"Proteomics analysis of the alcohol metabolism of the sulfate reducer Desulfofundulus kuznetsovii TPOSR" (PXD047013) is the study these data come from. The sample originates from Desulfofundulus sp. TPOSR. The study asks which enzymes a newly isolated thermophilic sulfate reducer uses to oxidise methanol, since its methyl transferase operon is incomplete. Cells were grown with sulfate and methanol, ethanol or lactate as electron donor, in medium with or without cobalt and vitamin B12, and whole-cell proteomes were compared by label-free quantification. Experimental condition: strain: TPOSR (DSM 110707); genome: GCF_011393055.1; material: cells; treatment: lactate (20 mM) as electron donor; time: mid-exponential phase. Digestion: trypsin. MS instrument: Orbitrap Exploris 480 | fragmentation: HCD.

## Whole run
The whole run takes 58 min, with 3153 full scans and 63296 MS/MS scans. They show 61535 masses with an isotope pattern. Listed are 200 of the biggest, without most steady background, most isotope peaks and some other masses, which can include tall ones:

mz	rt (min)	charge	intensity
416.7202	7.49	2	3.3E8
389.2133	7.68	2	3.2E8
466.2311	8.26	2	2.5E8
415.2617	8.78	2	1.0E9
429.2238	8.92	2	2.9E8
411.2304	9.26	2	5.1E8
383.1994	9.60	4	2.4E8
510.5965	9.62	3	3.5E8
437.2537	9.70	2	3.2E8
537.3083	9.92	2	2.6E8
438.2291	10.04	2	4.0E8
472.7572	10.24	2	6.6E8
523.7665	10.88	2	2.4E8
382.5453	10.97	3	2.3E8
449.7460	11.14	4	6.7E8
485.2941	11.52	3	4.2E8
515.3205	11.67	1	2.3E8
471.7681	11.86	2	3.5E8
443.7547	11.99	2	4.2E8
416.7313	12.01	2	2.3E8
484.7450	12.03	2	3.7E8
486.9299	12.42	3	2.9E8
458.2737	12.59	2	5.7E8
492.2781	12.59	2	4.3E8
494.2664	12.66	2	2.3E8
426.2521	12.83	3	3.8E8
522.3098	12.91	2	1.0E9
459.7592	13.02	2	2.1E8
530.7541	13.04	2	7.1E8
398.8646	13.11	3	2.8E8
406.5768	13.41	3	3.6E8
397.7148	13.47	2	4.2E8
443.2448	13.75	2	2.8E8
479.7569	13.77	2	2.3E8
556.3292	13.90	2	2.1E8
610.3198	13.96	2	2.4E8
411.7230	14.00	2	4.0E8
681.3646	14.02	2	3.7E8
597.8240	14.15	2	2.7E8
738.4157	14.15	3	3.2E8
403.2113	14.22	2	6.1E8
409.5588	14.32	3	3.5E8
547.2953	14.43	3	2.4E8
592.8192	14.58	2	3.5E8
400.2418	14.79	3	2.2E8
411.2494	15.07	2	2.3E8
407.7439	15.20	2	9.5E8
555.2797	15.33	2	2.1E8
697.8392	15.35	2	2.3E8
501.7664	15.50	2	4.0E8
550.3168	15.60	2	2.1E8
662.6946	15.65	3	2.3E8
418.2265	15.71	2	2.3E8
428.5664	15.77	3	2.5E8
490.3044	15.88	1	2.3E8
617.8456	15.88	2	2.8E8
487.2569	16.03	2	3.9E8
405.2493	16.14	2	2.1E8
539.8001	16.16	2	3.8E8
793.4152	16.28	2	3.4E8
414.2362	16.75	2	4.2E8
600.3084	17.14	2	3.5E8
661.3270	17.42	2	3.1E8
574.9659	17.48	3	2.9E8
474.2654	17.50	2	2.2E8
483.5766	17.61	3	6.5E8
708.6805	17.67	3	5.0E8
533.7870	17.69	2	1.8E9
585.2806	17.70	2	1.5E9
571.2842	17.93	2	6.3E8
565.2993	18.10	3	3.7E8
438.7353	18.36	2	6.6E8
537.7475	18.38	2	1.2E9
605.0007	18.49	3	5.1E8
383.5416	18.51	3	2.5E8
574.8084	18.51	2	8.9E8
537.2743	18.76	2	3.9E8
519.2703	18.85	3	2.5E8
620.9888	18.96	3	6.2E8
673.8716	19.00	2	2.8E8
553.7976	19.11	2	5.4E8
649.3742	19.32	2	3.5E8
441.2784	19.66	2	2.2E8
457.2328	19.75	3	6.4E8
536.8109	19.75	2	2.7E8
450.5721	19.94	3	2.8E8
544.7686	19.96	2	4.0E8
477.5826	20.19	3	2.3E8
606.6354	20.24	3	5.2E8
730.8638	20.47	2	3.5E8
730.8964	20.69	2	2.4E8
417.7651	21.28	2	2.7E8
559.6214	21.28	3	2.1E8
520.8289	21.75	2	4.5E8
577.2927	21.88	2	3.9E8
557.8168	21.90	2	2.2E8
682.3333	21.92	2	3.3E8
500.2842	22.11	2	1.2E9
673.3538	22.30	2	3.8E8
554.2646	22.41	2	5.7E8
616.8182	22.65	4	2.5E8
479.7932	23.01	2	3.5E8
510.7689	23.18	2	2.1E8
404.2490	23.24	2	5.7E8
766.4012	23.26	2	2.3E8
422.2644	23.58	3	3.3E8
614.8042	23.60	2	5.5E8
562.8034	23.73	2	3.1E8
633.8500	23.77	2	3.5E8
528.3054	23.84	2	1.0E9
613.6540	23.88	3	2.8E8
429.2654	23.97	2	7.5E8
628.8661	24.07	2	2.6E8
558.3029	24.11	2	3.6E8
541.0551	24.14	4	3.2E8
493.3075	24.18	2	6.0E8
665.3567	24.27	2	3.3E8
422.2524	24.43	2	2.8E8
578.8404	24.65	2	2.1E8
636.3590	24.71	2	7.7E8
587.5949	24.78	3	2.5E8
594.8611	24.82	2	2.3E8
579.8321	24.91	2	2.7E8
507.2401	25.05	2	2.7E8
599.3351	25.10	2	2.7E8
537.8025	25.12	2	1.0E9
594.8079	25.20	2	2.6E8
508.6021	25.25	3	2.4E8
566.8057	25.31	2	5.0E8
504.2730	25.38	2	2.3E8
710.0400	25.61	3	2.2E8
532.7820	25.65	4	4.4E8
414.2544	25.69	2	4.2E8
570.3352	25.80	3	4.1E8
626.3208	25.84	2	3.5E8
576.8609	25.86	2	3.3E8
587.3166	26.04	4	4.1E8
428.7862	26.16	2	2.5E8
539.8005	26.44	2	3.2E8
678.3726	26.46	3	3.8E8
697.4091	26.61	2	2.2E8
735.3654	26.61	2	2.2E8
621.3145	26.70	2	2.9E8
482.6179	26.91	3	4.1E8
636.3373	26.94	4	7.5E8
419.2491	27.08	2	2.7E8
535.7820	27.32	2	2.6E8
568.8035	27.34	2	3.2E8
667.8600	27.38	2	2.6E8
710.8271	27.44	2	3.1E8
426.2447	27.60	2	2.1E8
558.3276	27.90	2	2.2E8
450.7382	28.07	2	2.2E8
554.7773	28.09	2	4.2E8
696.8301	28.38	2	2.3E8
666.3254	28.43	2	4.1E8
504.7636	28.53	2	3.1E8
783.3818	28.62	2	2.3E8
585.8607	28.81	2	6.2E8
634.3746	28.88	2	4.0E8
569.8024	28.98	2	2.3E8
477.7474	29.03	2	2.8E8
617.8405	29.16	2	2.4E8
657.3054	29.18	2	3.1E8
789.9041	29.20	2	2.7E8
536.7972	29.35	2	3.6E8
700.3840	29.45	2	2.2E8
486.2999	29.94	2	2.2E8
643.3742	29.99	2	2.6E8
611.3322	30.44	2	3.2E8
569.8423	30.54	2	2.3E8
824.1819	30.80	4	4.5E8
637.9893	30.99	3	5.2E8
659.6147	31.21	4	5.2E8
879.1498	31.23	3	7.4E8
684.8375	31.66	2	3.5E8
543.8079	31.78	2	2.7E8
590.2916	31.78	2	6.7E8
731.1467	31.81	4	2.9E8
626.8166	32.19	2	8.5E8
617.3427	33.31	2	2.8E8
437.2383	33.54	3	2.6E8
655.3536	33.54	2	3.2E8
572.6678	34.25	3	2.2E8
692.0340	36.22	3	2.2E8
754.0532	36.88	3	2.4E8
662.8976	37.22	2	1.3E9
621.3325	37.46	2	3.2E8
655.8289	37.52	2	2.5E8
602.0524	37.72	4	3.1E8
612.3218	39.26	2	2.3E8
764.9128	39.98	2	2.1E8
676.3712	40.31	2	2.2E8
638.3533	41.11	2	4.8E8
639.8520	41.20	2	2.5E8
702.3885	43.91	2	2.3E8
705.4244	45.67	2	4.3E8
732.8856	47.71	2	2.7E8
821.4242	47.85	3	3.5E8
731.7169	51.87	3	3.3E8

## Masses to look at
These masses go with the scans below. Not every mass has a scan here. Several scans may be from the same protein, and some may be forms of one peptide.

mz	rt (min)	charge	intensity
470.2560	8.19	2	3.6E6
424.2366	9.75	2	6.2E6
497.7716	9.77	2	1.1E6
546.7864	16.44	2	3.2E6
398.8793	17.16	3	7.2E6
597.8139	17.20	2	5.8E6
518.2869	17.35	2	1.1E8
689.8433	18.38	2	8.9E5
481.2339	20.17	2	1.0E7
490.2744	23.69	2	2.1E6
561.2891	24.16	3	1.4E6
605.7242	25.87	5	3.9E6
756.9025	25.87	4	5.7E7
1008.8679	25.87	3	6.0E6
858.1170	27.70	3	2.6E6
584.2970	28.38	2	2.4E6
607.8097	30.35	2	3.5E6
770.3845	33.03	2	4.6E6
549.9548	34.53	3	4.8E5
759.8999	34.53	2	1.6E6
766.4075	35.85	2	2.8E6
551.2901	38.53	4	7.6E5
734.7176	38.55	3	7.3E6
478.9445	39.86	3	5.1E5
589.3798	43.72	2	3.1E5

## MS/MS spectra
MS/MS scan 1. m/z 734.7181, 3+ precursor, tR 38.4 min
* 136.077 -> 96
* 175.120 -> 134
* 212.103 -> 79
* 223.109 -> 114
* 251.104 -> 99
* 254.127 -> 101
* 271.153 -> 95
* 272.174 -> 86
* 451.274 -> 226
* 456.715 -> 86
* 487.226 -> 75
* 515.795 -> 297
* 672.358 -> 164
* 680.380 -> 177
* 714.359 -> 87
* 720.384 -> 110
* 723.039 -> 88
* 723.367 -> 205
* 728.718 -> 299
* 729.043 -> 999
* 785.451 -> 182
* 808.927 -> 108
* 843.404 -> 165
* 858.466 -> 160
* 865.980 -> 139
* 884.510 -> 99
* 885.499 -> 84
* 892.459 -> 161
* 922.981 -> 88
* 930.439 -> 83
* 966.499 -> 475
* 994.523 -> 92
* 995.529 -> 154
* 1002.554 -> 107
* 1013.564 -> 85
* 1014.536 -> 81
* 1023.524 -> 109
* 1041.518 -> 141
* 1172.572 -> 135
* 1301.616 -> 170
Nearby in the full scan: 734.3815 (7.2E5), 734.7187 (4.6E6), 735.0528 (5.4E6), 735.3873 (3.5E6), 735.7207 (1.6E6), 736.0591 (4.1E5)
Candidates: {"NRSEVQESLEEVLNRFPR": 0.99}
From: Amino acid/amide ABC transporter ATP-binding protein 2, HAAT family (SAMN02745219_00933, A0A1M6DIN8, Desulfofundulus thermosubterraneus)
Annotated peaks: y1 = 175.120; b2-NH3 = 254.127; b2 = 271.153; y2 = 272.174; y7²⁺ = 451.274; b8-H2O²⁺ = 456.715; b4 = 487.226; y8²⁺ = 515.795; y5-NH3 = 672.358; y11²⁺ = 680.380; b6 = 714.359; prec-H2O³⁺ = 728.718; prec-NH3³⁺ = 729.043; y6-NH3 = 785.451; y13²⁺ = 808.927; b7 = 843.404; y14²⁺ = 858.466; y7-NH3 = 884.510; b15²⁺ = 892.459; y15²⁺ = 922.981; b8 = 930.439; y16²⁺ = 966.499; y8-NH3 = 1013.564; b17²⁺ = 1014.536; b10 = 1172.572; b11 = 1301.616

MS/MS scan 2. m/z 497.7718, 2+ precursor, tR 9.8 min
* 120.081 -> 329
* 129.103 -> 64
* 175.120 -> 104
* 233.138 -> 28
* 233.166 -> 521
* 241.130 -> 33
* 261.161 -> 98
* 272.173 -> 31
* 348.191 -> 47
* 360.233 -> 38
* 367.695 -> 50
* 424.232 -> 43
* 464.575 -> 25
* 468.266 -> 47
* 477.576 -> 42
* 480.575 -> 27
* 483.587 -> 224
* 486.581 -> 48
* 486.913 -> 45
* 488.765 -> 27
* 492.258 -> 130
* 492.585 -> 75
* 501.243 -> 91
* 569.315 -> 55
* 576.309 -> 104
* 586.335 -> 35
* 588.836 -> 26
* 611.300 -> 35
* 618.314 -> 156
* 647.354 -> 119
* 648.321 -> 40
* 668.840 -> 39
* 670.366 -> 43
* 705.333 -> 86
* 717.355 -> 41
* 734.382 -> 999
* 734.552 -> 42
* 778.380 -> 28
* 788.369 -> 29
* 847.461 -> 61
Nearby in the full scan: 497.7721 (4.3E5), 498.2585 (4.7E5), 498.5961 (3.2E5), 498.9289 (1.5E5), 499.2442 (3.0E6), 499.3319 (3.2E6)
Candidates: {"FISASEGKR": 0.99}
From: F420-non-reducing hydrogenase iron-sulfur subunit (SAMN02745219_00996, A0A1M6DTT7, Desulfofundulus thermosubterraneus)
Annotated peaks: imm. F = 120.081; y1 = 175.120; a2 = 233.166; b2 = 261.161; b3 = 348.191; y3 = 360.233; y7²⁺ = 367.695; y8²⁺ = 424.232; prec-H2O²⁺ = 488.765; y5 = 576.309; y6 = 647.354; y7-NH3 = 717.355; y7 = 734.382; y8 = 847.461

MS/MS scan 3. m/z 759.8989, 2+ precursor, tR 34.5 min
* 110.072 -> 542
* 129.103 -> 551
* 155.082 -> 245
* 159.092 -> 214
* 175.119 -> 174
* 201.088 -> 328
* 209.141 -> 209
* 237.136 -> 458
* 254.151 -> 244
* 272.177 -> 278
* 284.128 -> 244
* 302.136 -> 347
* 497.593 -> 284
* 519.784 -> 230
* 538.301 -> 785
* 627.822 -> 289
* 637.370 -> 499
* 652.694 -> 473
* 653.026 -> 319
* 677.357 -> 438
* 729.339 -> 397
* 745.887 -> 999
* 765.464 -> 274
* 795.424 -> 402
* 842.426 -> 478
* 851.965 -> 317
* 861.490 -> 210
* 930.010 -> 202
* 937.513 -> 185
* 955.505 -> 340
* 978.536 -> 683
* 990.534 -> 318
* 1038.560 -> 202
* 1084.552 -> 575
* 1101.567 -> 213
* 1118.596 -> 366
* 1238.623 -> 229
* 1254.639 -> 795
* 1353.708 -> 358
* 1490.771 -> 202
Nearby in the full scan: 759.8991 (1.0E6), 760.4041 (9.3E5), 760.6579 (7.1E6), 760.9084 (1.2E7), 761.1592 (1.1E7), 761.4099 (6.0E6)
Candidates: {"AETVQEMVNELKK": 0.90}
From: F420-non-reducing hydrogenase iron-sulfur subunit (SAMN02745219_00996, A0A1M6DTT7, Desulfofundulus thermosubterraneus)
Annotated peaks: y1-H2O = 129.103; b2 = 201.088; b3-H2O = 284.128; b3 = 302.136; y7 = 861.490; y8 = 990.534; y9-NH3 = 1101.567; y9 = 1118.596

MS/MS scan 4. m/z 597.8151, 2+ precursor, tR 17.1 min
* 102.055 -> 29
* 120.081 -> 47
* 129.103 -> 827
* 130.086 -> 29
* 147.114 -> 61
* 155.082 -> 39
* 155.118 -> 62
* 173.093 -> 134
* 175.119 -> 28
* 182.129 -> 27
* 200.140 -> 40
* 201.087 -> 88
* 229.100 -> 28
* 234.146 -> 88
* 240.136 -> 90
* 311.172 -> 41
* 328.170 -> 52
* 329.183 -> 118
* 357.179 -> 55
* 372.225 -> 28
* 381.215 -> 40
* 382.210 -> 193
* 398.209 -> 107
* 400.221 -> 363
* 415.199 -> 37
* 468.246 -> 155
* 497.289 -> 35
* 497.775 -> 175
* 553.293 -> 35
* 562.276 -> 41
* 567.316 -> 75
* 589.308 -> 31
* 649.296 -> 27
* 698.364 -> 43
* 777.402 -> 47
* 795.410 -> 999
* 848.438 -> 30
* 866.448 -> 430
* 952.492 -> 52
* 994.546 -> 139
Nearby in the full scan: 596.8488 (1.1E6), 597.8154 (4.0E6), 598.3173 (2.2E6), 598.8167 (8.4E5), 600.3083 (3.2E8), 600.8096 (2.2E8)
Candidates: {"AEKAPMVSFSK": 0.99}
From: Uncharacterized protein (SAMN02745219_02948, A0A1M6KQQ0, Desulfofundulus thermosubterraneus)
Annotated peaks: imm. E = 102.055; imm. F = 120.081; y1-H2O = 129.103; y1-NH3 = 130.086; y1 = 147.114; a2 = 173.093; int. KA = 200.140; b2 = 201.087; int. PM = 229.100; y2 = 234.146; b5-H2O²⁺ = 240.136; b3-H2O = 311.172; int. PMV = 328.170; b3 = 329.183; a4 = 372.225; y3 = 381.215; b4-H2O = 382.210; y7²⁺ = 398.209; b4 = 400.221; y4 = 468.246; y9²⁺ = 497.775; y10-H2O²⁺ = 553.293; y5 = 567.316; y6 = 698.364; y7-H2O = 777.402; y7 = 795.410; y8-H2O = 848.438; y8 = 866.448; y9 = 994.546

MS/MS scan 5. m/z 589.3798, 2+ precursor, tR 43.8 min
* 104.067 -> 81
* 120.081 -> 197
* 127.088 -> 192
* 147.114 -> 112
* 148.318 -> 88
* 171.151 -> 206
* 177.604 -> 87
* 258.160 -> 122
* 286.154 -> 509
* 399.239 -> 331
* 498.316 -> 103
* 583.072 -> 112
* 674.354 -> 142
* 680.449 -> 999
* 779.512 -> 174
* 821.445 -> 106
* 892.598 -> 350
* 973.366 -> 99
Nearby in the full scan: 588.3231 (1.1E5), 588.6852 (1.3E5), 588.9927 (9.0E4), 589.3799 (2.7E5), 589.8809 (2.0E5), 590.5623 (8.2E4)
Candidates: {"VWLVPVPVLR": 0.90}
From: CRISPR-associated protein Csx14 (GFC01_14235, A0A6N7ITI7, Desulfofundulus thermobenzoicus)
Annotated peaks: a2 = 258.160; b2 = 286.154; b3 = 399.239; b4 = 498.316; y6 = 680.449; y7 = 779.512; y8 = 892.598

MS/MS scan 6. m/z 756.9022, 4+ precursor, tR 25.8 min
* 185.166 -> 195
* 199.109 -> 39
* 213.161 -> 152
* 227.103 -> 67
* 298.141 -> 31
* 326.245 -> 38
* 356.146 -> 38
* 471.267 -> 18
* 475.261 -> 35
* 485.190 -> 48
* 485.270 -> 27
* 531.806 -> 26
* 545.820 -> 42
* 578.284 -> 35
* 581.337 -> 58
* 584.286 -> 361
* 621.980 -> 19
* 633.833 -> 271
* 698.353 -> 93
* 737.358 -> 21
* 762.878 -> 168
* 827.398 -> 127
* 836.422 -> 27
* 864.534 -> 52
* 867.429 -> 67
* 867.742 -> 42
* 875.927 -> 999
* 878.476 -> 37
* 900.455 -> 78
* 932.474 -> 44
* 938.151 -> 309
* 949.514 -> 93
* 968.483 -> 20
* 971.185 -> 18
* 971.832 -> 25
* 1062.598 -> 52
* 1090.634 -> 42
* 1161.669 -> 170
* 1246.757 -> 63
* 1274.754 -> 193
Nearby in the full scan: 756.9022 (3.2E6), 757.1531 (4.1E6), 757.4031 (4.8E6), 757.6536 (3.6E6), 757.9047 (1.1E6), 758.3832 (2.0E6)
Candidates: {"LVLVDRPAPEALPEEEPAEAAAERPAGAR": 0.99}
From: NADH-quinone oxidoreductase subunit I (SAMN02745219_02984, A0A1M6KW33, Desulfofundulus thermosubterraneus)
Annotated peaks: a2 = 185.166; int. PE-CO = 199.109; b2 = 213.161; int. PE = 227.103; int. APE = 298.141; b3 = 326.245; int. PEE = 356.146; y5 = 471.267; int. PEEE = 485.190; y10²⁺ = 485.270; b10²⁺ = 545.820; b11²⁺ = 581.337; y17³⁺ = 584.286; y18³⁺ = 621.980; y13²⁺ = 633.833; y14²⁺ = 698.353; y15²⁺ = 762.878; y16²⁺ = 827.398; b8 = 864.534; y25³⁺ = 867.429; y17²⁺ = 875.927; y26³⁺ = 900.455; y18²⁺ = 932.474; y27³⁺ = 938.151; b10 = 1090.634; b11 = 1161.669; a12 = 1246.757; b12 = 1274.754

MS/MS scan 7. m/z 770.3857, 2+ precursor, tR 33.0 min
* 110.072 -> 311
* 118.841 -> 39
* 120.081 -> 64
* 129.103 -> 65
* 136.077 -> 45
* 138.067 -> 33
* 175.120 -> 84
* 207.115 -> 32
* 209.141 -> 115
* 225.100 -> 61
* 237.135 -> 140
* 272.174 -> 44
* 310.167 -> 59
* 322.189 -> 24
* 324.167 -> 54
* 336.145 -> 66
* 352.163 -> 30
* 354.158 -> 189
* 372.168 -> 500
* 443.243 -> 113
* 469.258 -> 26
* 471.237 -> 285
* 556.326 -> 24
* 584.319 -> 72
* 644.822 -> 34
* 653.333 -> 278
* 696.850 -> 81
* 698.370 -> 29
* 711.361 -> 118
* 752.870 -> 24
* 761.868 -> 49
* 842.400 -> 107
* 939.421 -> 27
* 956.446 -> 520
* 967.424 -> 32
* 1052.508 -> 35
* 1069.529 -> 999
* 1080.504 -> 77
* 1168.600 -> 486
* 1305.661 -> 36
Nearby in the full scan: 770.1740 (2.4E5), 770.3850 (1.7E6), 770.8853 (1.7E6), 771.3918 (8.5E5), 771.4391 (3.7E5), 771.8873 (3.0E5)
Candidates: {"FSHVINMNQFFR": 0.99}
From: NADH-quinone oxidoreductase subunit I (SAMN02745219_02984, A0A1M6KW33, Desulfofundulus thermosubterraneus)
Annotated peaks: imm. H = 110.072; imm. F = 120.081; y1 = 175.120; a2 = 207.115; int. HV-CO = 209.141; int. SH = 225.100; int. HV = 237.135; y2 = 322.189; int. SHV = 324.167; b3-H2O = 354.158; b3 = 372.168; a4 = 443.243; y3 = 469.258; b4 = 471.237; a5 = 556.326; b5 = 584.319; y10-NH3²⁺ = 644.822; y10²⁺ = 653.333; y11²⁺ = 696.850; b6 = 698.370; y5 = 711.361; prec-NH3²⁺ = 761.868; y6 = 842.400; y7-NH3 = 939.421; y7 = 956.446; y8-NH3 = 1052.508; y8 = 1069.529; y9 = 1168.600; y10 = 1305.661

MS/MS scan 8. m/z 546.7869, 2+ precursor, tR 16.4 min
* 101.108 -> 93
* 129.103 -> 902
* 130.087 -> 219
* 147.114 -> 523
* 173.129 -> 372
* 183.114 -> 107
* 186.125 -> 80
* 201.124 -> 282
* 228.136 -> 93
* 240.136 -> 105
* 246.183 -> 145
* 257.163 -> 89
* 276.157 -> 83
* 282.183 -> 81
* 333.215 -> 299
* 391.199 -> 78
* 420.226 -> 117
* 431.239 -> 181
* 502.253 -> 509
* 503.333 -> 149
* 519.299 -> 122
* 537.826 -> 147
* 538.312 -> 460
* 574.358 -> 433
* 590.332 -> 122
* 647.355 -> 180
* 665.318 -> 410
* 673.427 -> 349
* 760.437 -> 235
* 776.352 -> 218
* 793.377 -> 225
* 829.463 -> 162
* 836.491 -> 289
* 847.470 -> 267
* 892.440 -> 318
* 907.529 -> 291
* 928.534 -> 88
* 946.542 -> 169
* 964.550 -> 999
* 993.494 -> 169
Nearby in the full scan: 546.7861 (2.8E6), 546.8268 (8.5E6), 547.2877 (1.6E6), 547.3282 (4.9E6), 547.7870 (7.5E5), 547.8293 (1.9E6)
Candidates: {"VTVQYPEEK": 0.99}
From: NADH-quinone oxidoreductase subunit I (SAMN02745219_02984, A0A1M6KW33, Desulfofundulus thermosubterraneus)
Annotated peaks: imm. K = 101.108; y1-H2O = 129.103; y1-NH3 = 130.087; y1 = 147.114; a2 = 173.129; b2-H2O = 183.114; b2 = 201.124; y2 = 276.157; b3-H2O = 282.183; int. VQY = 391.199; y4 = 502.253; y5 = 665.318; y6-NH3 = 776.352; y6 = 793.377; y7 = 892.440; y8 = 993.494
Likely also present: KGAYVAGISVK/2 at m/z 546.83, with b2 = 186.125; y2 = 246.183; b3 = 257.163; y3 = 333.215; b4 = 420.226; y6 = 574.358; b6 = 590.332; b7 = 647.355; y7 = 673.427; b8 = 760.437; y8 = 836.491; b9 = 847.470; y9 = 907.529; b10 = 946.542; y10 = 964.550

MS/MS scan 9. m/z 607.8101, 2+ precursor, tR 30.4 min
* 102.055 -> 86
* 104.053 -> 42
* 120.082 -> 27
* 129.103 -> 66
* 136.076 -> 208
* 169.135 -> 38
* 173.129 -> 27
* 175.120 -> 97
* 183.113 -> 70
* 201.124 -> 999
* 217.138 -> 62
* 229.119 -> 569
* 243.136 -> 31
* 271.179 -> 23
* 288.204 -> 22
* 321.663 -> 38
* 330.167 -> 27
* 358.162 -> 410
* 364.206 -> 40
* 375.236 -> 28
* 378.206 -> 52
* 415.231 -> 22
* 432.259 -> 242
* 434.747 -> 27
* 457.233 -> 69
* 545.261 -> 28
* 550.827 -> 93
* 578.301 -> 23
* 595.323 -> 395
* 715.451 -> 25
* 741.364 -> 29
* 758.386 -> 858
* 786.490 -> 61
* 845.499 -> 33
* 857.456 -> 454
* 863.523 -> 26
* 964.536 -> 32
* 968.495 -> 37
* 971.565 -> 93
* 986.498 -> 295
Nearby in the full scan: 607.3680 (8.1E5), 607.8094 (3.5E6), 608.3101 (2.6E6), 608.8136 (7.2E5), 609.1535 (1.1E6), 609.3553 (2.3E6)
Candidates: {"DLEVYYGSIR": 0.99}
From: Amino acid/amide ABC transporter ATP-binding protein 2, HAAT family (SAMN02745219_00933, A0A1M6DIN8, Desulfofundulus thermosubterraneus)
Annotated peaks: imm. E = 102.055; imm. Y = 136.076; y1 = 175.120; a2 = 201.124; b2 = 229.119; int. LE = 243.136; y2-NH3 = 271.179; y2 = 288.204; a3 = 330.167; b3 = 358.162; y3 = 375.236; y4-NH3 = 415.231; y4 = 432.259; b4 = 457.233; y5-NH3 = 578.301; y5 = 595.323; y6-NH3 = 741.364; y6 = 758.386; y7 = 857.456; y8-H2O = 968.495; y8 = 986.498

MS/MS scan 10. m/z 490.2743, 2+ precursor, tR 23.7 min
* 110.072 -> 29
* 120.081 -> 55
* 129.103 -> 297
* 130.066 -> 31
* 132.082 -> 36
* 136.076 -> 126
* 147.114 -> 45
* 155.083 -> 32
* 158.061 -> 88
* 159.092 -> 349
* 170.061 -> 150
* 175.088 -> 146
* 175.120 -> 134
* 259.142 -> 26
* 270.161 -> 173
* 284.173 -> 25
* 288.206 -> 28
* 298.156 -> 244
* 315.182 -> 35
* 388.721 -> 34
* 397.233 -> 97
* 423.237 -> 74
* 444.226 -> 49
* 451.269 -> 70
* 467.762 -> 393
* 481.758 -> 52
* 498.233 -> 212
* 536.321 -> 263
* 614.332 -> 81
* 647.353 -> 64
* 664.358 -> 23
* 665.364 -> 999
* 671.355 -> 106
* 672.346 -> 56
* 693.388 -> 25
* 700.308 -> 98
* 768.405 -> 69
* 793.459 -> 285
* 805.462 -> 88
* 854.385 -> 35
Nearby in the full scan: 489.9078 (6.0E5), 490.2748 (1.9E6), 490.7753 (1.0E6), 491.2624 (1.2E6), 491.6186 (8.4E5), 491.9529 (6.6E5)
Candidates: {"WKELFTR": 0.99}
From: NADH-quinone oxidoreductase subunit I (SAMN02745219_02984, A0A1M6KW33, Desulfofundulus thermosubterraneus)
Annotated peaks: imm. F = 120.081; imm. W = 159.092; y1 = 175.120; y2-NH3 = 259.142; b2-NH3 = 298.156; b2 = 315.182; y6-NH3²⁺ = 388.721; y6²⁺ = 397.233; y3 = 423.237; b3 = 444.226; prec-NH3²⁺ = 481.758; y4 = 536.321; y5-H2O = 647.353; y5 = 665.364; y6 = 793.459

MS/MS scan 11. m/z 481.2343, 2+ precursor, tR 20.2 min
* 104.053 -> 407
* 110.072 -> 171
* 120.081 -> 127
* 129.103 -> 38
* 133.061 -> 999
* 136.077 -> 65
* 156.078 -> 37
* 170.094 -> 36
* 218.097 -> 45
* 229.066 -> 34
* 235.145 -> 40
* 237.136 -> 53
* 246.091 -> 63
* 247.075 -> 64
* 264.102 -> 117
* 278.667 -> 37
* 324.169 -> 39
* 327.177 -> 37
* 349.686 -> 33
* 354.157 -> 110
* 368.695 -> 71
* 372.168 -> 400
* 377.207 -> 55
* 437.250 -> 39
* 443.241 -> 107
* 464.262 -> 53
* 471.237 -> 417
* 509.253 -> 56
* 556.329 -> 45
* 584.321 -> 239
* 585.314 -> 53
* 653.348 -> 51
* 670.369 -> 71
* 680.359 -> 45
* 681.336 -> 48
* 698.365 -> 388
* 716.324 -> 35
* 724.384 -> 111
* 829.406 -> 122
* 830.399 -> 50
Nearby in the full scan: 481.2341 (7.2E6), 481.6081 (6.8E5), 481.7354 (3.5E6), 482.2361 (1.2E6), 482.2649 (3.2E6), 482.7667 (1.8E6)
Relative to scan 7, the neutral mass is about 578.30 Da lighter. Recurring here: scan 7's b3, b4, b5 and b6. Shifted by that mass: that scan's y5 to 133.061 (y1 here), y6 to 264.102 (y2 here).
Candidates: {"FSHVINMN": 0.98}
From: NADH-quinone oxidoreductase subunit I (SAMN02745219_02984, A0A1M6KW33, Desulfofundulus thermosubterraneus)
Annotated peaks: imm. M = 104.053; imm. H = 110.072; imm. F = 120.081; y1 = 133.061; int. HV = 237.136; y2-H2O = 246.091; y2-NH3 = 247.075; y2 = 264.102; int. SHV = 324.169; b6²⁺ = 349.686; b3-H2O = 354.157; b3 = 372.168; int. SHVI = 437.250; a4 = 443.241; int. HVIN = 464.262; b4 = 471.237; a5 = 556.329; b5 = 584.321; a6 = 670.369; b6-H2O = 680.359; b6-NH3 = 681.336; b6 = 698.365; b7 = 829.406

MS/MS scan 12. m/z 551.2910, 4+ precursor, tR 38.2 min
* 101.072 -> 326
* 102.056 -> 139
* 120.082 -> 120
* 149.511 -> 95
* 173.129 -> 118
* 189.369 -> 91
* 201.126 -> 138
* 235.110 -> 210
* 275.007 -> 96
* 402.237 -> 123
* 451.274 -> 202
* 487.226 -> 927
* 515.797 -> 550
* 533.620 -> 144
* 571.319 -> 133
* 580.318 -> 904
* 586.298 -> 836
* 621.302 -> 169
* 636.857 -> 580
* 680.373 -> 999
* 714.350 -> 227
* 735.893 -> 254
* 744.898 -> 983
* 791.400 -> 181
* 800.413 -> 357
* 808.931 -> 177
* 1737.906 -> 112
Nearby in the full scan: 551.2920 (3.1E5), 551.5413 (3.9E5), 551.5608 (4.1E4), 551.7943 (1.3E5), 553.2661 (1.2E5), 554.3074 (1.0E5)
The same neutral mass as scan 1, in a different charge state and at about the same time. Shared peaks include that scan's b4, b6, y7²⁺, y8²⁺, y11²⁺ and y13²⁺.
Candidates: {"NRSEVQESLEEVLNRFPR": 0.90}
From: Amino acid/amide ABC transporter ATP-binding protein 2, HAAT family (SAMN02745219_00933, A0A1M6DIN8, Desulfofundulus thermosubterraneus)
Annotated peaks: imm. Q = 101.072; imm. E = 102.056; imm. F = 120.082; int. SL-CO = 173.129; int. SL = 201.126; b4-H2O²⁺ = 235.110; y7²⁺ = 451.274; b4 = 487.226; y8²⁺ = 515.797; y9-H2O²⁺ = 571.319; y9²⁺ = 580.318; b5 = 586.298; y10²⁺ = 636.857; y11²⁺ = 680.373; b6 = 714.350; y12-H2O²⁺ = 735.893; y12²⁺ = 744.898; y13-NH3²⁺ = 800.413; y13²⁺ = 808.931

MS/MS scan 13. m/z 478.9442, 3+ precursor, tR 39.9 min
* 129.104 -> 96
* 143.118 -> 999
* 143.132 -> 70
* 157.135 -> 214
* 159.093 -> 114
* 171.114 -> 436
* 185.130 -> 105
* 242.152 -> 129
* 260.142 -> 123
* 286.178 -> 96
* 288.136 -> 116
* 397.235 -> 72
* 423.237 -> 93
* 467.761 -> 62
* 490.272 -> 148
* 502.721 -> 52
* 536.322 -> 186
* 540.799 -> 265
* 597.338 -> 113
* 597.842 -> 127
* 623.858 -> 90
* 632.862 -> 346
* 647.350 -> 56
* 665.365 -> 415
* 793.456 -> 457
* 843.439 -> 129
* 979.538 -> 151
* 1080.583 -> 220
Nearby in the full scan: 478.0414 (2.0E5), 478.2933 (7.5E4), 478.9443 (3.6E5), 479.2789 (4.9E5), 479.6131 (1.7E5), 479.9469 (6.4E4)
Relative to scan 10, the neutral mass is about 455.28 Da heavier. Recurring here: scan 10's y3, y4, y5, y6 and y6²⁺.
Candidates: {"GLAITWKELFTR": 0.99}
From: NADH-quinone oxidoreductase subunit I (SAMN02745219_02984, A0A1M6KW33, Desulfofundulus thermosubterraneus)
Annotated peaks: a2 = 143.118; int. LA-CO = 157.135; imm. W = 159.093; b2 = 171.114; int. LA = 185.130; b3 = 242.152; int. TW-CO = 260.142; int. AIT = 286.178; int. TW = 288.136; y6²⁺ = 397.235; y3 = 423.237; y7²⁺ = 490.272; y4 = 536.322; y8²⁺ = 540.799; y9²⁺ = 597.338; y9²⁺+i = 597.842; y10-H2O²⁺ = 623.858; y10²⁺ = 632.862; y5-H2O = 647.350; y5 = 665.365; y6 = 793.456; y7 = 979.538; y8 = 1080.583

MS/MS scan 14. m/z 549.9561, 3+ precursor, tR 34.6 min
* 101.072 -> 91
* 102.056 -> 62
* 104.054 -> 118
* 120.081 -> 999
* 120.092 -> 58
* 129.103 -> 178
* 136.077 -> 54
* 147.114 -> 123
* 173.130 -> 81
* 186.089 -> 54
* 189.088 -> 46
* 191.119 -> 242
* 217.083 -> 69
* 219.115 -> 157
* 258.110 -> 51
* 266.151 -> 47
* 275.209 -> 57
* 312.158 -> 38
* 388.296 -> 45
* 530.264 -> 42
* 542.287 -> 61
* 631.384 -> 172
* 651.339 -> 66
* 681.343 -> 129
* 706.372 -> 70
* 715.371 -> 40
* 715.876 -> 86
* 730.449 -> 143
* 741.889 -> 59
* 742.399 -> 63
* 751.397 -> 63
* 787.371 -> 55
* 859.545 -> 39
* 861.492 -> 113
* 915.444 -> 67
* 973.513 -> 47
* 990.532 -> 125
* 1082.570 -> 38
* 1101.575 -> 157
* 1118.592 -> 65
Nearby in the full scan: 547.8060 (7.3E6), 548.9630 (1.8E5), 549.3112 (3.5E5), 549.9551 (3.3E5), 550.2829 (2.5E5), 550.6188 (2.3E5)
Against scan 3, the neutral mass is about 129.06 Da heavier. The two peak together, so the shorter may have broken off the longer in the ion source. Recurring here: scan 3's y7, y8 and y9.
Candidates: {"FAET[Dehydrated]VQEMVNELKK": 0.60, "FAE[Dehydrated]TVQEMVNELKK": 0.30}
The site of the modification is ambiguous.
From: F420-non-reducing hydrogenase iron-sulfur subunit (SAMN02745219_00996, A0A1M6DTT7, Desulfofundulus thermosubterraneus)
Annotated peaks (top candidate): imm. Q = 101.072; imm. E = 102.056; imm. M = 104.054; imm. F = 120.081; y1-H2O = 129.103; y1 = 147.114; a2 = 191.119; b2 = 219.115; int. QE = 258.110; y2 = 275.209; int. ET[Dehydrated]V = 312.158; y3 = 388.296; b5 = 530.264; y5 = 631.384; y12-H2O²⁺ = 706.372; y12²⁺ = 715.371; y6 = 730.449; y13-H2O²⁺ = 741.889; b7 = 787.371; y7 = 861.492; y8-NH3 = 973.513; y8 = 990.532; y9-NH3 = 1101.575; y9 = 1118.592

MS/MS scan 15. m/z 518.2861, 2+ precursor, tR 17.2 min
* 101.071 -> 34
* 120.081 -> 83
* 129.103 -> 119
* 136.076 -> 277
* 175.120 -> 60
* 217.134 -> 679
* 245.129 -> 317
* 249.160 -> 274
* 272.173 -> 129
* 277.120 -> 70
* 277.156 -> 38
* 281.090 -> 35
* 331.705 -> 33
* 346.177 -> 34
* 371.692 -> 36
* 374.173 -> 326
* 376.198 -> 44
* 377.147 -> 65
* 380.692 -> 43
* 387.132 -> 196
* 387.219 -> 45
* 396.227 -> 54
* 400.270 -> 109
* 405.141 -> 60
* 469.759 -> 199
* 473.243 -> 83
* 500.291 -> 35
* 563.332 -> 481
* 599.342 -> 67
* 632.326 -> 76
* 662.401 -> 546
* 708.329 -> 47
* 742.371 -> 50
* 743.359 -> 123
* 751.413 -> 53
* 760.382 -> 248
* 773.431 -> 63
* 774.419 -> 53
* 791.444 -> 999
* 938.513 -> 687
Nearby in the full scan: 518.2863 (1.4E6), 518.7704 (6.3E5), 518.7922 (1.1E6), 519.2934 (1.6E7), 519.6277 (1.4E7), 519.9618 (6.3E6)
Candidates: {"PFEVYKPR": 0.99}
From: Uncharacterized protein (SAMN02745219_02948, A0A1M6KQQ0, Desulfofundulus thermosubterraneus)
Annotated peaks: imm. F = 120.081; imm. Y = 136.076; y1 = 175.120; a2 = 217.134; b2 = 245.129; y2 = 272.173; int. FE = 277.120; y5²⁺ = 331.705; a3 = 346.177; b3 = 374.173; y6-H2O²⁺ = 387.219; y6²⁺ = 396.227; y3 = 400.270; y7²⁺ = 469.759; b4 = 473.243; y4 = 563.332; y5 = 662.401; y6-H2O = 773.431; y6-NH3 = 774.419; y6 = 791.444; y7 = 938.513

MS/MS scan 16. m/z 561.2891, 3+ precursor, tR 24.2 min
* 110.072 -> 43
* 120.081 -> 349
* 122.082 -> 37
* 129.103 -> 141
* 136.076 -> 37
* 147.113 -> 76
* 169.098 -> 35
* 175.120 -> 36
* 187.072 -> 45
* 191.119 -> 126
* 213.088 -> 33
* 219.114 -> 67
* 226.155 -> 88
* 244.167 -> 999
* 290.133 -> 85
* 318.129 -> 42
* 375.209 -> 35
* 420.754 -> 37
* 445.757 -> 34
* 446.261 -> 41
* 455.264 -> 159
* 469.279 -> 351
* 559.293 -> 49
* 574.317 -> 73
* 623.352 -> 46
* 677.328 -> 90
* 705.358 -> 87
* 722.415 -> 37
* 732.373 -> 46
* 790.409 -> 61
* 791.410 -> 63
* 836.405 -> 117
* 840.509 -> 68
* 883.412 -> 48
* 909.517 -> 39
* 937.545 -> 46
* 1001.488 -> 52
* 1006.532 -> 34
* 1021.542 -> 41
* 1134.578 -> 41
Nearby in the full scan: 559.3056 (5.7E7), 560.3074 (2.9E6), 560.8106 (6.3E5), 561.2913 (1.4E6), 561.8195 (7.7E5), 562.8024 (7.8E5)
Candidates: {"FAETVQEM[Oxidation]VNELKK": 0.90}
From: F420-non-reducing hydrogenase iron-sulfur subunit (SAMN02745219_00996, A0A1M6DTT7, Desulfofundulus thermosubterraneus)
Annotated peaks: imm. F = 120.081; y1-H2O = 129.103; y1 = 147.113; a2 = 191.119; b2 = 219.114; y12²⁺ = 732.373; y8 = 1006.532; y9 = 1134.578

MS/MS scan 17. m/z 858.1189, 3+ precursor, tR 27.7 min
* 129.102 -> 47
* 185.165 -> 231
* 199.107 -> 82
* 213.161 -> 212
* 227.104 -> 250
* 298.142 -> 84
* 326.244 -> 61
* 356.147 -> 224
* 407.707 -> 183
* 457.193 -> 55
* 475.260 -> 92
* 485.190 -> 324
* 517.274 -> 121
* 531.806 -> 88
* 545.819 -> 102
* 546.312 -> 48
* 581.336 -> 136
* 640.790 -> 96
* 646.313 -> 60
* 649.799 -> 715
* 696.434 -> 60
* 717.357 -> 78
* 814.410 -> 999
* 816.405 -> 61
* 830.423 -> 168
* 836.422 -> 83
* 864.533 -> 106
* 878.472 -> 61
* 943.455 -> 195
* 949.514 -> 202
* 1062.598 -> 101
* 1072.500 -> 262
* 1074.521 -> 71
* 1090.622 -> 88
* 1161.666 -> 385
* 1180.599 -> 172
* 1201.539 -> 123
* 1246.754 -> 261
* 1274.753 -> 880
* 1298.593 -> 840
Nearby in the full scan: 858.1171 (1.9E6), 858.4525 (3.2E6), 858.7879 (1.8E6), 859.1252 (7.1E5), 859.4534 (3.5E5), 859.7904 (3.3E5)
Against scan 6, the neutral mass is about 452.24 Da lighter. Recurring here: that scan's b2, b3, b8, b10, b10²⁺, b11, b11²⁺ and b12. Shifted by that mass, divided by the ion's charge: scan 6's y13²⁺ to 407.707 (y8²⁺ here), y17²⁺ to 649.799 (y12²⁺ here).
Candidates: {"LVLVDRPAPEALPEEEPAEAAAER": 0.99}
From: NADH-quinone oxidoreductase subunit I (SAMN02745219_02984, A0A1M6KW33, Desulfofundulus thermosubterraneus)
Annotated peaks: a2 = 185.165; int. PE-CO = 199.107; b2 = 213.161; int. PE = 227.104; int. APE = 298.142; b3 = 326.244; int. PEE = 356.147; y8²⁺ = 407.707; int. PEEE = 485.190; y5 = 517.274; b10²⁺ = 545.819; b11²⁺ = 581.336; y12-H2O²⁺ = 640.790; y6 = 646.313; y12²⁺ = 649.799; b6 = 696.434; y7 = 717.357; y8 = 814.410; b8 = 864.533; y9 = 943.455; y10 = 1072.500; y20²⁺ = 1074.521; b10 = 1090.622; b11 = 1161.666; y22²⁺ = 1180.599; y11 = 1201.539; a12 = 1246.754; b12 = 1274.753; y12 = 1298.593

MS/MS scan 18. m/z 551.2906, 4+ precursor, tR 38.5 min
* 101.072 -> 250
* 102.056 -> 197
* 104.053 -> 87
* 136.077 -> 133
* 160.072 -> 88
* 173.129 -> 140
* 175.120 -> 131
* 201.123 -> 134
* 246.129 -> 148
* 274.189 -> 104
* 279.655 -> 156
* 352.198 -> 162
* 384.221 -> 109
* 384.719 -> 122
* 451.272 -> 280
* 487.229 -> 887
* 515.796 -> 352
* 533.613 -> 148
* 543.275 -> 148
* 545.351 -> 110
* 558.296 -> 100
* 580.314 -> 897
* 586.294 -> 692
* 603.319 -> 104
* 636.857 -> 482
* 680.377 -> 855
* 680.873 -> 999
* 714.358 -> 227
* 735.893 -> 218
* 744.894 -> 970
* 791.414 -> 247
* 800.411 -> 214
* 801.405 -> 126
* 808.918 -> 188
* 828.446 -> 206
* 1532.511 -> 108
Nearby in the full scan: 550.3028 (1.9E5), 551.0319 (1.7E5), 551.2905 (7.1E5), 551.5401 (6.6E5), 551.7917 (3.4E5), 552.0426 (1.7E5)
Same neutral mass as scan 1, at another charge and at about the same time. The peaks in common include that scan's b4, b6, y1, y7²⁺, y8²⁺, y11²⁺ and y13²⁺.
Candidates: {"NRSEVQESLEEVLNRFPR": 0.99}
From: Amino acid/amide ABC transporter ATP-binding protein 2, HAAT family (SAMN02745219_00933, A0A1M6DIN8, Desulfofundulus thermosubterraneus)
Annotated peaks: imm. Q = 101.072; imm. E = 102.056; b2²⁺ = 136.077; int. SL-CO = 173.129; y1 = 175.120; int. SL = 201.123; y7²⁺ = 451.272; b4 = 487.229; y8²⁺ = 515.796; a5 = 558.296; y9²⁺ = 580.314; b5 = 586.294; y10²⁺ = 636.857; y11²⁺ = 680.377; y11²⁺+i = 680.873; b6 = 714.358; y12-H2O²⁺ = 735.893; y12²⁺ = 744.894; y13-NH3²⁺ = 800.411; y13²⁺ = 808.918

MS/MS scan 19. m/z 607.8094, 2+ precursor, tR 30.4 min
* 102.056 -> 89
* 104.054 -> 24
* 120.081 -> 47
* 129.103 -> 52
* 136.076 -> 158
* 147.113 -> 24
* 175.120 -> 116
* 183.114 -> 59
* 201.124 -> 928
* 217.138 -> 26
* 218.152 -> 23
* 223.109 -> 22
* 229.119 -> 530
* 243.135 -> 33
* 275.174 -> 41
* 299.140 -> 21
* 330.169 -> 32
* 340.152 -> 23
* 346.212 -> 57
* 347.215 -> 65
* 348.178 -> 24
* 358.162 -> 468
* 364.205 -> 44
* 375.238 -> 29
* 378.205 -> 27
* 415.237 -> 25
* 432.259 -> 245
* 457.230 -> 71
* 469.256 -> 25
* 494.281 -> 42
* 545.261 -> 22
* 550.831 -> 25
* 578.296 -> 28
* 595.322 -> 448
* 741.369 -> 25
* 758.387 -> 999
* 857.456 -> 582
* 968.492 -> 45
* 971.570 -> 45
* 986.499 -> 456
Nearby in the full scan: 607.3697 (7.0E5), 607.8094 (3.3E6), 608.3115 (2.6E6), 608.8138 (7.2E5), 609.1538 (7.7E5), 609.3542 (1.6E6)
Same precursor as scan 9 and at about the same time. Recurring here: that scan's b4, y1, y3, y4, y5, y6, y7 and y8.
Candidates: {"DLEVYYGSIR": 0.99}
From: Amino acid/amide ABC transporter ATP-binding protein 2, HAAT family (SAMN02745219_00933, A0A1M6DIN8, Desulfofundulus thermosubterraneus)
Annotated peaks: imm. E = 102.056; imm. Y = 136.076; y1 = 175.120; a2 = 201.124; b2 = 229.119; int. LE = 243.135; a3 = 330.169; b3-H2O = 340.152; b3 = 358.162; y3 = 375.238; y4 = 432.259; b4 = 457.230; y5-NH3 = 578.296; y5 = 595.322; y6 = 758.387; y7 = 857.456; y8-H2O = 968.492; y8 = 986.499

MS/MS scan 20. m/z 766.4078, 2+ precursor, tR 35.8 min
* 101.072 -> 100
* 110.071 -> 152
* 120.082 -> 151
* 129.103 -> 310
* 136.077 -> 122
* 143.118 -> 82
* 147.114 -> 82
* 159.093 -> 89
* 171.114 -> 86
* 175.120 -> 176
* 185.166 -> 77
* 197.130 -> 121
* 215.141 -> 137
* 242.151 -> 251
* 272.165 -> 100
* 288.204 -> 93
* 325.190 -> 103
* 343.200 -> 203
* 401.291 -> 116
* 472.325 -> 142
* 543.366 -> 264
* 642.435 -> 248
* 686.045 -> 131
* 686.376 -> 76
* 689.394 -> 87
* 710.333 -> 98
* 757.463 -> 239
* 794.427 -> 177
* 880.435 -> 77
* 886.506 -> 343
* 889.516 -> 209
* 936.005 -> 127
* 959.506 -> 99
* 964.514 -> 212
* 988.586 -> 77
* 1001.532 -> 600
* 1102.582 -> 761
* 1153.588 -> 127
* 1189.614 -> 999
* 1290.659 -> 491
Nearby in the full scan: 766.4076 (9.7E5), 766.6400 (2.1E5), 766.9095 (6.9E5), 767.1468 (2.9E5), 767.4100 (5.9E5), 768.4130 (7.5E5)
Candidates: {"AGLTSTDEDVAALLR": 0.99}
From: GTPase Der (der, A0A1M6HI65, Desulfofundulus thermosubterraneus)
Annotated peaks: a2 = 101.072; int. GL-CO = 143.118; int. GL = 171.114; y1 = 175.120; int. LT-H2O = 197.130; int. LT = 215.141; b3 = 242.151; int. GLT = 272.165; y2 = 288.204; b4-H2O = 325.190; b4 = 343.200; y3 = 401.291; y4 = 472.325; y5 = 543.366; y6 = 642.435; y7 = 757.463; y8 = 886.506; y9 = 1001.532; y10 = 1102.582; y11 = 1189.614; y12 = 1290.659

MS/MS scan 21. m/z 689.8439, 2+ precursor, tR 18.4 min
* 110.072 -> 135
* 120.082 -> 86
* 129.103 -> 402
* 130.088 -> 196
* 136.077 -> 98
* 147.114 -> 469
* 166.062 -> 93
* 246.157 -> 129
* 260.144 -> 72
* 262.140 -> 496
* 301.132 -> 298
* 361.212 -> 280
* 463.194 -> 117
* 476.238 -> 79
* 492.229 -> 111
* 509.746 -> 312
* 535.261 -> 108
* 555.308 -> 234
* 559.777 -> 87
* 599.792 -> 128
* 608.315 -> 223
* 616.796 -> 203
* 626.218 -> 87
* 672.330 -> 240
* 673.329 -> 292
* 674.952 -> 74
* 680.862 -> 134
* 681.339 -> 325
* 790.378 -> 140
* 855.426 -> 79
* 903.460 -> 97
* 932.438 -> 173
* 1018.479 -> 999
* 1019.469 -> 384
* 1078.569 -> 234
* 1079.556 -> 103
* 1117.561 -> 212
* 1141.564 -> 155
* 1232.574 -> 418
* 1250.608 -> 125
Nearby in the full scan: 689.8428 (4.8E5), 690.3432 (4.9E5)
Candidates: {"YHGRFELDVDK": 0.99}
From: NADH-quinone oxidoreductase subunit I (SAMN02745219_02984, A0A1M6KW33, Desulfofundulus thermosubterraneus)
Annotated peaks: imm. H = 110.072; imm. F = 120.082; y1-H2O = 129.103; y1-NH3 = 130.088; imm. Y = 136.077; y1 = 147.114; y2 = 262.140; b2 = 301.132; y3 = 361.212; y4 = 476.238; b8²⁺ = 509.746; y10-NH3²⁺ = 599.792; y10²⁺ = 608.315; b10²⁺ = 616.796; prec-NH3²⁺ = 681.339; b6 = 790.378; b7 = 903.460; b8 = 1018.479; y9 = 1078.569; b9 = 1117.561; b10 = 1232.574

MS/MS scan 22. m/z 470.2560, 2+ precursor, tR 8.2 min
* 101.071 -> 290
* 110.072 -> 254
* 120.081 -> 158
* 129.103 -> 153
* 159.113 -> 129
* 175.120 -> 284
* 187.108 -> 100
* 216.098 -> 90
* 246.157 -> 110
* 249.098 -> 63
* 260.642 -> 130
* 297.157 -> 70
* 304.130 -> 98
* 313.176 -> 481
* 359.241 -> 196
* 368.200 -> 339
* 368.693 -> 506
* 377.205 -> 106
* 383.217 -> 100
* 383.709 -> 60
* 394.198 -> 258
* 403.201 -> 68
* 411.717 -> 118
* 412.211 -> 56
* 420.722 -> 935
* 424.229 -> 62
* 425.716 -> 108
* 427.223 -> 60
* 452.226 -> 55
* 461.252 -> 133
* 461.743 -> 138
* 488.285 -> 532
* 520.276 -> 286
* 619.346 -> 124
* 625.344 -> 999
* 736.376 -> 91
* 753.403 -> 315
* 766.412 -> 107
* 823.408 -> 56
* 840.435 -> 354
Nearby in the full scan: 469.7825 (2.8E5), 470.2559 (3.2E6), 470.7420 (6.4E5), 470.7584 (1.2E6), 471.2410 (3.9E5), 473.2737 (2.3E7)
Candidates: {"GHGSLELAR": 0.65, "none of these": 0.35}
From: HAD-IC family P-type ATPase (GFC01_16680, A0A6N7IVD2, Desulfofundulus thermobenzoicus), if the peptide is right
Annotated peaks: imm. H = 110.072; y1 = 175.120; y2 = 246.157; y3 = 359.241; a5 = 424.229; b5 = 452.226; prec-H2O²⁺ = 461.252; prec-NH3²⁺ = 461.743; y4 = 488.285

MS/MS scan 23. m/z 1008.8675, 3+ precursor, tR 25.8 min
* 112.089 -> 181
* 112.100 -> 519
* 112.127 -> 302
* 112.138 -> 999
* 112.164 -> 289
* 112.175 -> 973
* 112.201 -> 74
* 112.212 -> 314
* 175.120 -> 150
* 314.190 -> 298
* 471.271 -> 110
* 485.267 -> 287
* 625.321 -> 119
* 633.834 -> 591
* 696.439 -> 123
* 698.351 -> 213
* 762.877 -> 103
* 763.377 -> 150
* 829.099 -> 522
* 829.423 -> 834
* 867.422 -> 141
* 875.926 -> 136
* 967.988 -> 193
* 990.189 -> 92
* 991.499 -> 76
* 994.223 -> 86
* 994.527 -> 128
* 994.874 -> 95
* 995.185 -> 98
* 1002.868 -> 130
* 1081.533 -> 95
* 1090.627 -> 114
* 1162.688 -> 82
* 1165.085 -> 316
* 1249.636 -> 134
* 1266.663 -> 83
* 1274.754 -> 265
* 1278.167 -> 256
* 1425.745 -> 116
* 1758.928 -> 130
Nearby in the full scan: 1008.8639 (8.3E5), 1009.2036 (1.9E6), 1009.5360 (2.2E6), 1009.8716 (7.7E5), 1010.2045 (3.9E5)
Same neutral mass as scan 6, at another charge and at about the same time. The peaks in common include scan 6's b10, b12, y5, y10²⁺, y13²⁺, y14²⁺, y15²⁺ and y17²⁺.
Candidates: {"LVLVDRPAPEALPEEEPAEAAAERPAGAR": 0.90}
From: NADH-quinone oxidoreductase subunit I (SAMN02745219_02984, A0A1M6KW33, Desulfofundulus thermosubterraneus)
Annotated peaks: y1 = 175.120; y6²⁺ = 314.190; y5 = 471.271; y10²⁺ = 485.267; y13-NH3²⁺ = 625.321; y13²⁺ = 633.834; b6 = 696.439; y14²⁺ = 698.351; y15²⁺ = 762.877; y15²⁺+i = 763.377; y17-NH3²⁺ = 867.422; y17²⁺ = 875.926; y19²⁺ = 967.988; prec-H2O³⁺ = 1002.868; y11-NH3 = 1081.533; b10 = 1090.627; y23²⁺ = 1165.085; y13-NH3 = 1249.636; y13 = 1266.663; b12 = 1274.754; b28²⁺ = 1425.745; b16 = 1758.928

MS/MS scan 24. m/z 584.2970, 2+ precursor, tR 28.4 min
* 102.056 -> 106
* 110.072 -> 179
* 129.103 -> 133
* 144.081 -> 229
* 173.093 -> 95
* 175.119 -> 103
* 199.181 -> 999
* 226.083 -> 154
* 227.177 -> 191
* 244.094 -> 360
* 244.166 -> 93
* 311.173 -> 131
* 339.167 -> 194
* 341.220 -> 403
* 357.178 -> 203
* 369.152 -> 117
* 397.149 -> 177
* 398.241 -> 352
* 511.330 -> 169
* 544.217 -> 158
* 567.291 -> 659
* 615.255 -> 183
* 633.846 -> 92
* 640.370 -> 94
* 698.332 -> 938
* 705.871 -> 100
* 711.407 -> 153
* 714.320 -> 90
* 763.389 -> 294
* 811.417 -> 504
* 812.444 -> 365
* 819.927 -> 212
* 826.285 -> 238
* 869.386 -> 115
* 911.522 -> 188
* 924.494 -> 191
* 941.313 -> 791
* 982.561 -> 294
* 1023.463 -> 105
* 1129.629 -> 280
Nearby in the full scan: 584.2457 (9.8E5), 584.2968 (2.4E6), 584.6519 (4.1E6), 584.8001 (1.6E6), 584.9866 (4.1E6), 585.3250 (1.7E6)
Candidates: {"ENLLMGAYTR": 0.99}
From: Amino acid/amide ABC transporter ATP-binding protein 2, HAAT family (SAMN02745219_00933, A0A1M6DIN8, Desulfofundulus thermosubterraneus)
Annotated peaks: a1 = 102.056; y1 = 175.119; b2-H2O = 226.083; b2 = 244.094; b3-H2O = 339.167; int. NLL = 341.220; b3 = 357.178; y5 = 567.291; y6 = 698.332; y7 = 811.417; y8 = 924.494

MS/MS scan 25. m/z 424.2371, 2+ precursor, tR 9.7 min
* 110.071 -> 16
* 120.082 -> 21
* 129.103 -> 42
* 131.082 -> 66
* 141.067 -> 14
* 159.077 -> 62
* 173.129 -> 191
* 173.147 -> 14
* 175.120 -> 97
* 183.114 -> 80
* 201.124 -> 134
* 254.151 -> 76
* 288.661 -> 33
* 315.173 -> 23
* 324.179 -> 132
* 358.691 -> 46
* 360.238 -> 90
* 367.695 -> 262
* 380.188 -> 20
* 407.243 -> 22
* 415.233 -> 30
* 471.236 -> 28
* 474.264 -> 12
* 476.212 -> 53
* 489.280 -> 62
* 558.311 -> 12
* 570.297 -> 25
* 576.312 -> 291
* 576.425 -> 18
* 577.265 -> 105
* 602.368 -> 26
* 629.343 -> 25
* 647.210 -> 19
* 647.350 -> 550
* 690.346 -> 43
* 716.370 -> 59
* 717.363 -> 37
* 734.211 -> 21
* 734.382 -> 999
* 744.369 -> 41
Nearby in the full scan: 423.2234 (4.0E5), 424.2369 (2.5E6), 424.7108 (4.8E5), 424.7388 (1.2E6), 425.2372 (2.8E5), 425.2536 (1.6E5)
Against scan 2, the neutral mass is about 147.07 Da lighter. The two peak together, so the shorter may have broken off the longer in the ion source. The peaks in common include scan 2's y1, y3, y5, y6, y7 and y7²⁺. Moved by the same mass: that scan's b3 to 201.124 (b2 here).
Candidates: {"ISASEGKR": 0.99}
From: F420-non-reducing hydrogenase iron-sulfur subunit (SAMN02745219_00996, A0A1M6DTT7, Desulfofundulus thermosubterraneus)
Annotated peaks: int. SA-CO = 131.082; int. SA-H2O = 141.067; int. SA = 159.077; a2 = 173.129; y1 = 175.120; b2-H2O = 183.114; b2 = 201.124; b3-H2O = 254.151; y5²⁺ = 288.661; y6-H2O²⁺ = 315.173; y6²⁺ = 324.179; y7-H2O²⁺ = 358.691; y3 = 360.238; y7²⁺ = 367.695; prec-H2O²⁺ = 415.233; y4 = 489.280; y5 = 576.312; y6-H2O = 629.343; y6 = 647.350; y7-H2O = 716.370; y7-NH3 = 717.363; y7 = 734.382

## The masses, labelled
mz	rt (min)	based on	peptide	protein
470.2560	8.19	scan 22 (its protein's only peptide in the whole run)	GHGSLELAR (uncertain)	HAD-IC family P-type ATPase (A0A6N7IVD2), if the peptide is right (rests on one peptide)
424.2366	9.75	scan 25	ISASEGKR	F420-non-reducing hydrogenase iron-sulfur subunit (A0A1M6DTT7)
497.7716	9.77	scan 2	FISASEGKR	F420-non-reducing hydrogenase iron-sulfur subunit (A0A1M6DTT7)
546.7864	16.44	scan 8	VTVQYPEEK	NADH-quinone oxidoreductase subunit I (A0A1M6KW33)
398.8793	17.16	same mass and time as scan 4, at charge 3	AEKAPMVSFSK	Uncharacterized protein (A0A1M6KQQ0)
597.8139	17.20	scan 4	AEKAPMVSFSK	Uncharacterized protein (A0A1M6KQQ0)
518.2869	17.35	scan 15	PFEVYKPR	Uncharacterized protein (A0A1M6KQQ0)
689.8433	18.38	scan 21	YHGRFELDVDK	NADH-quinone oxidoreductase subunit I (A0A1M6KW33)
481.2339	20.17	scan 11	FSHVINMN	NADH-quinone oxidoreductase subunit I (A0A1M6KW33)
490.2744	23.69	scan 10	WKELFTR	NADH-quinone oxidoreductase subunit I (A0A1M6KW33)
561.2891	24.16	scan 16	FAETVQEM[Oxidation]VNELKK	F420-non-reducing hydrogenase iron-sulfur subunit (A0A1M6DTT7)
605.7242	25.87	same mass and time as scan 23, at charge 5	LVLVDRPAPEALPEEEPAEAAAERPAGAR	NADH-quinone oxidoreductase subunit I (A0A1M6KW33)
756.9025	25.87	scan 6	LVLVDRPAPEALPEEEPAEAAAERPAGAR	NADH-quinone oxidoreductase subunit I (A0A1M6KW33)
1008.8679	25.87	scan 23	LVLVDRPAPEALPEEEPAEAAAERPAGAR	NADH-quinone oxidoreductase subunit I (A0A1M6KW33)
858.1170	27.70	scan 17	LVLVDRPAPEALPEEEPAEAAAER	NADH-quinone oxidoreductase subunit I (A0A1M6KW33)
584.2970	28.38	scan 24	ENLLMGAYTR	Amino acid/amide ABC transporter ATP-binding protein 2, HAAT family (A0A1M6DIN8)
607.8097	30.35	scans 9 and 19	DLEVYYGSIR	Amino acid/amide ABC transporter ATP-binding protein 2, HAAT family (A0A1M6DIN8)
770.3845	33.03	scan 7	FSHVINMNQFFR	NADH-quinone oxidoreductase subunit I (A0A1M6KW33)
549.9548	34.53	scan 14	FAET[Dehydrated]VQEMVNELKK (site uncertain)	F420-non-reducing hydrogenase iron-sulfur subunit (A0A1M6DTT7)
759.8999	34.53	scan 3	AETVQEMVNELKK	F420-non-reducing hydrogenase iron-sulfur subunit (A0A1M6DTT7)
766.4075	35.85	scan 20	AGLTSTDEDVAALLR	der
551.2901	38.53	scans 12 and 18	NRSEVQESLEEVLNRFPR	Amino acid/amide ABC transporter ATP-binding protein 2, HAAT family (A0A1M6DIN8)
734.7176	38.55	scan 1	NRSEVQESLEEVLNRFPR	Amino acid/amide ABC transporter ATP-binding protein 2, HAAT family (A0A1M6DIN8)
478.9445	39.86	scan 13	GLAITWKELFTR	NADH-quinone oxidoreductase subunit I (A0A1M6KW33)
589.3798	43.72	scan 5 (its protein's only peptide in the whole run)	VWLVPVPVLR	CRISPR-associated protein Csx14 (A0A6N7ITI7) (rests on one peptide)

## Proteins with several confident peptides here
- Scans 1, 9, 12, 18, 19 and 24: 3 peptides of Amino acid/amide ABC transporter ATP-binding protein 2, HAAT family (SAMN02745219_00933, A0A1M6DIN8, Desulfofundulus thermosubterraneus). These scans cover residues 7-16, 96-105 and 107-124 of its 240 residues.
- Scans 2, 3, 14, 16 and 25: 4 peptides of F420-non-reducing hydrogenase iron-sulfur subunit (SAMN02745219_00996, A0A1M6DTT7, Desulfofundulus thermosubterraneus). These scans cover residues 5-27 of its 39 residues.
- Scans 4 and 15: 2 peptides of Uncharacterized protein (SAMN02745219_02948, A0A1M6KQQ0, Desulfofundulus thermosubterraneus). These scans cover residues 2-9 and 13-23 of its 108 residues.
- Scans 6, 7, 8, 10, 11, 13, 17, 21 and 23: 8 peptides of NADH-quinone oxidoreductase subunit I (SAMN02745219_02984, A0A1M6KW33, Desulfofundulus thermosubterraneus). These scans cover residues 9-20, 22-30, 37-47, 103-114 and 119-147 of its 165 residues.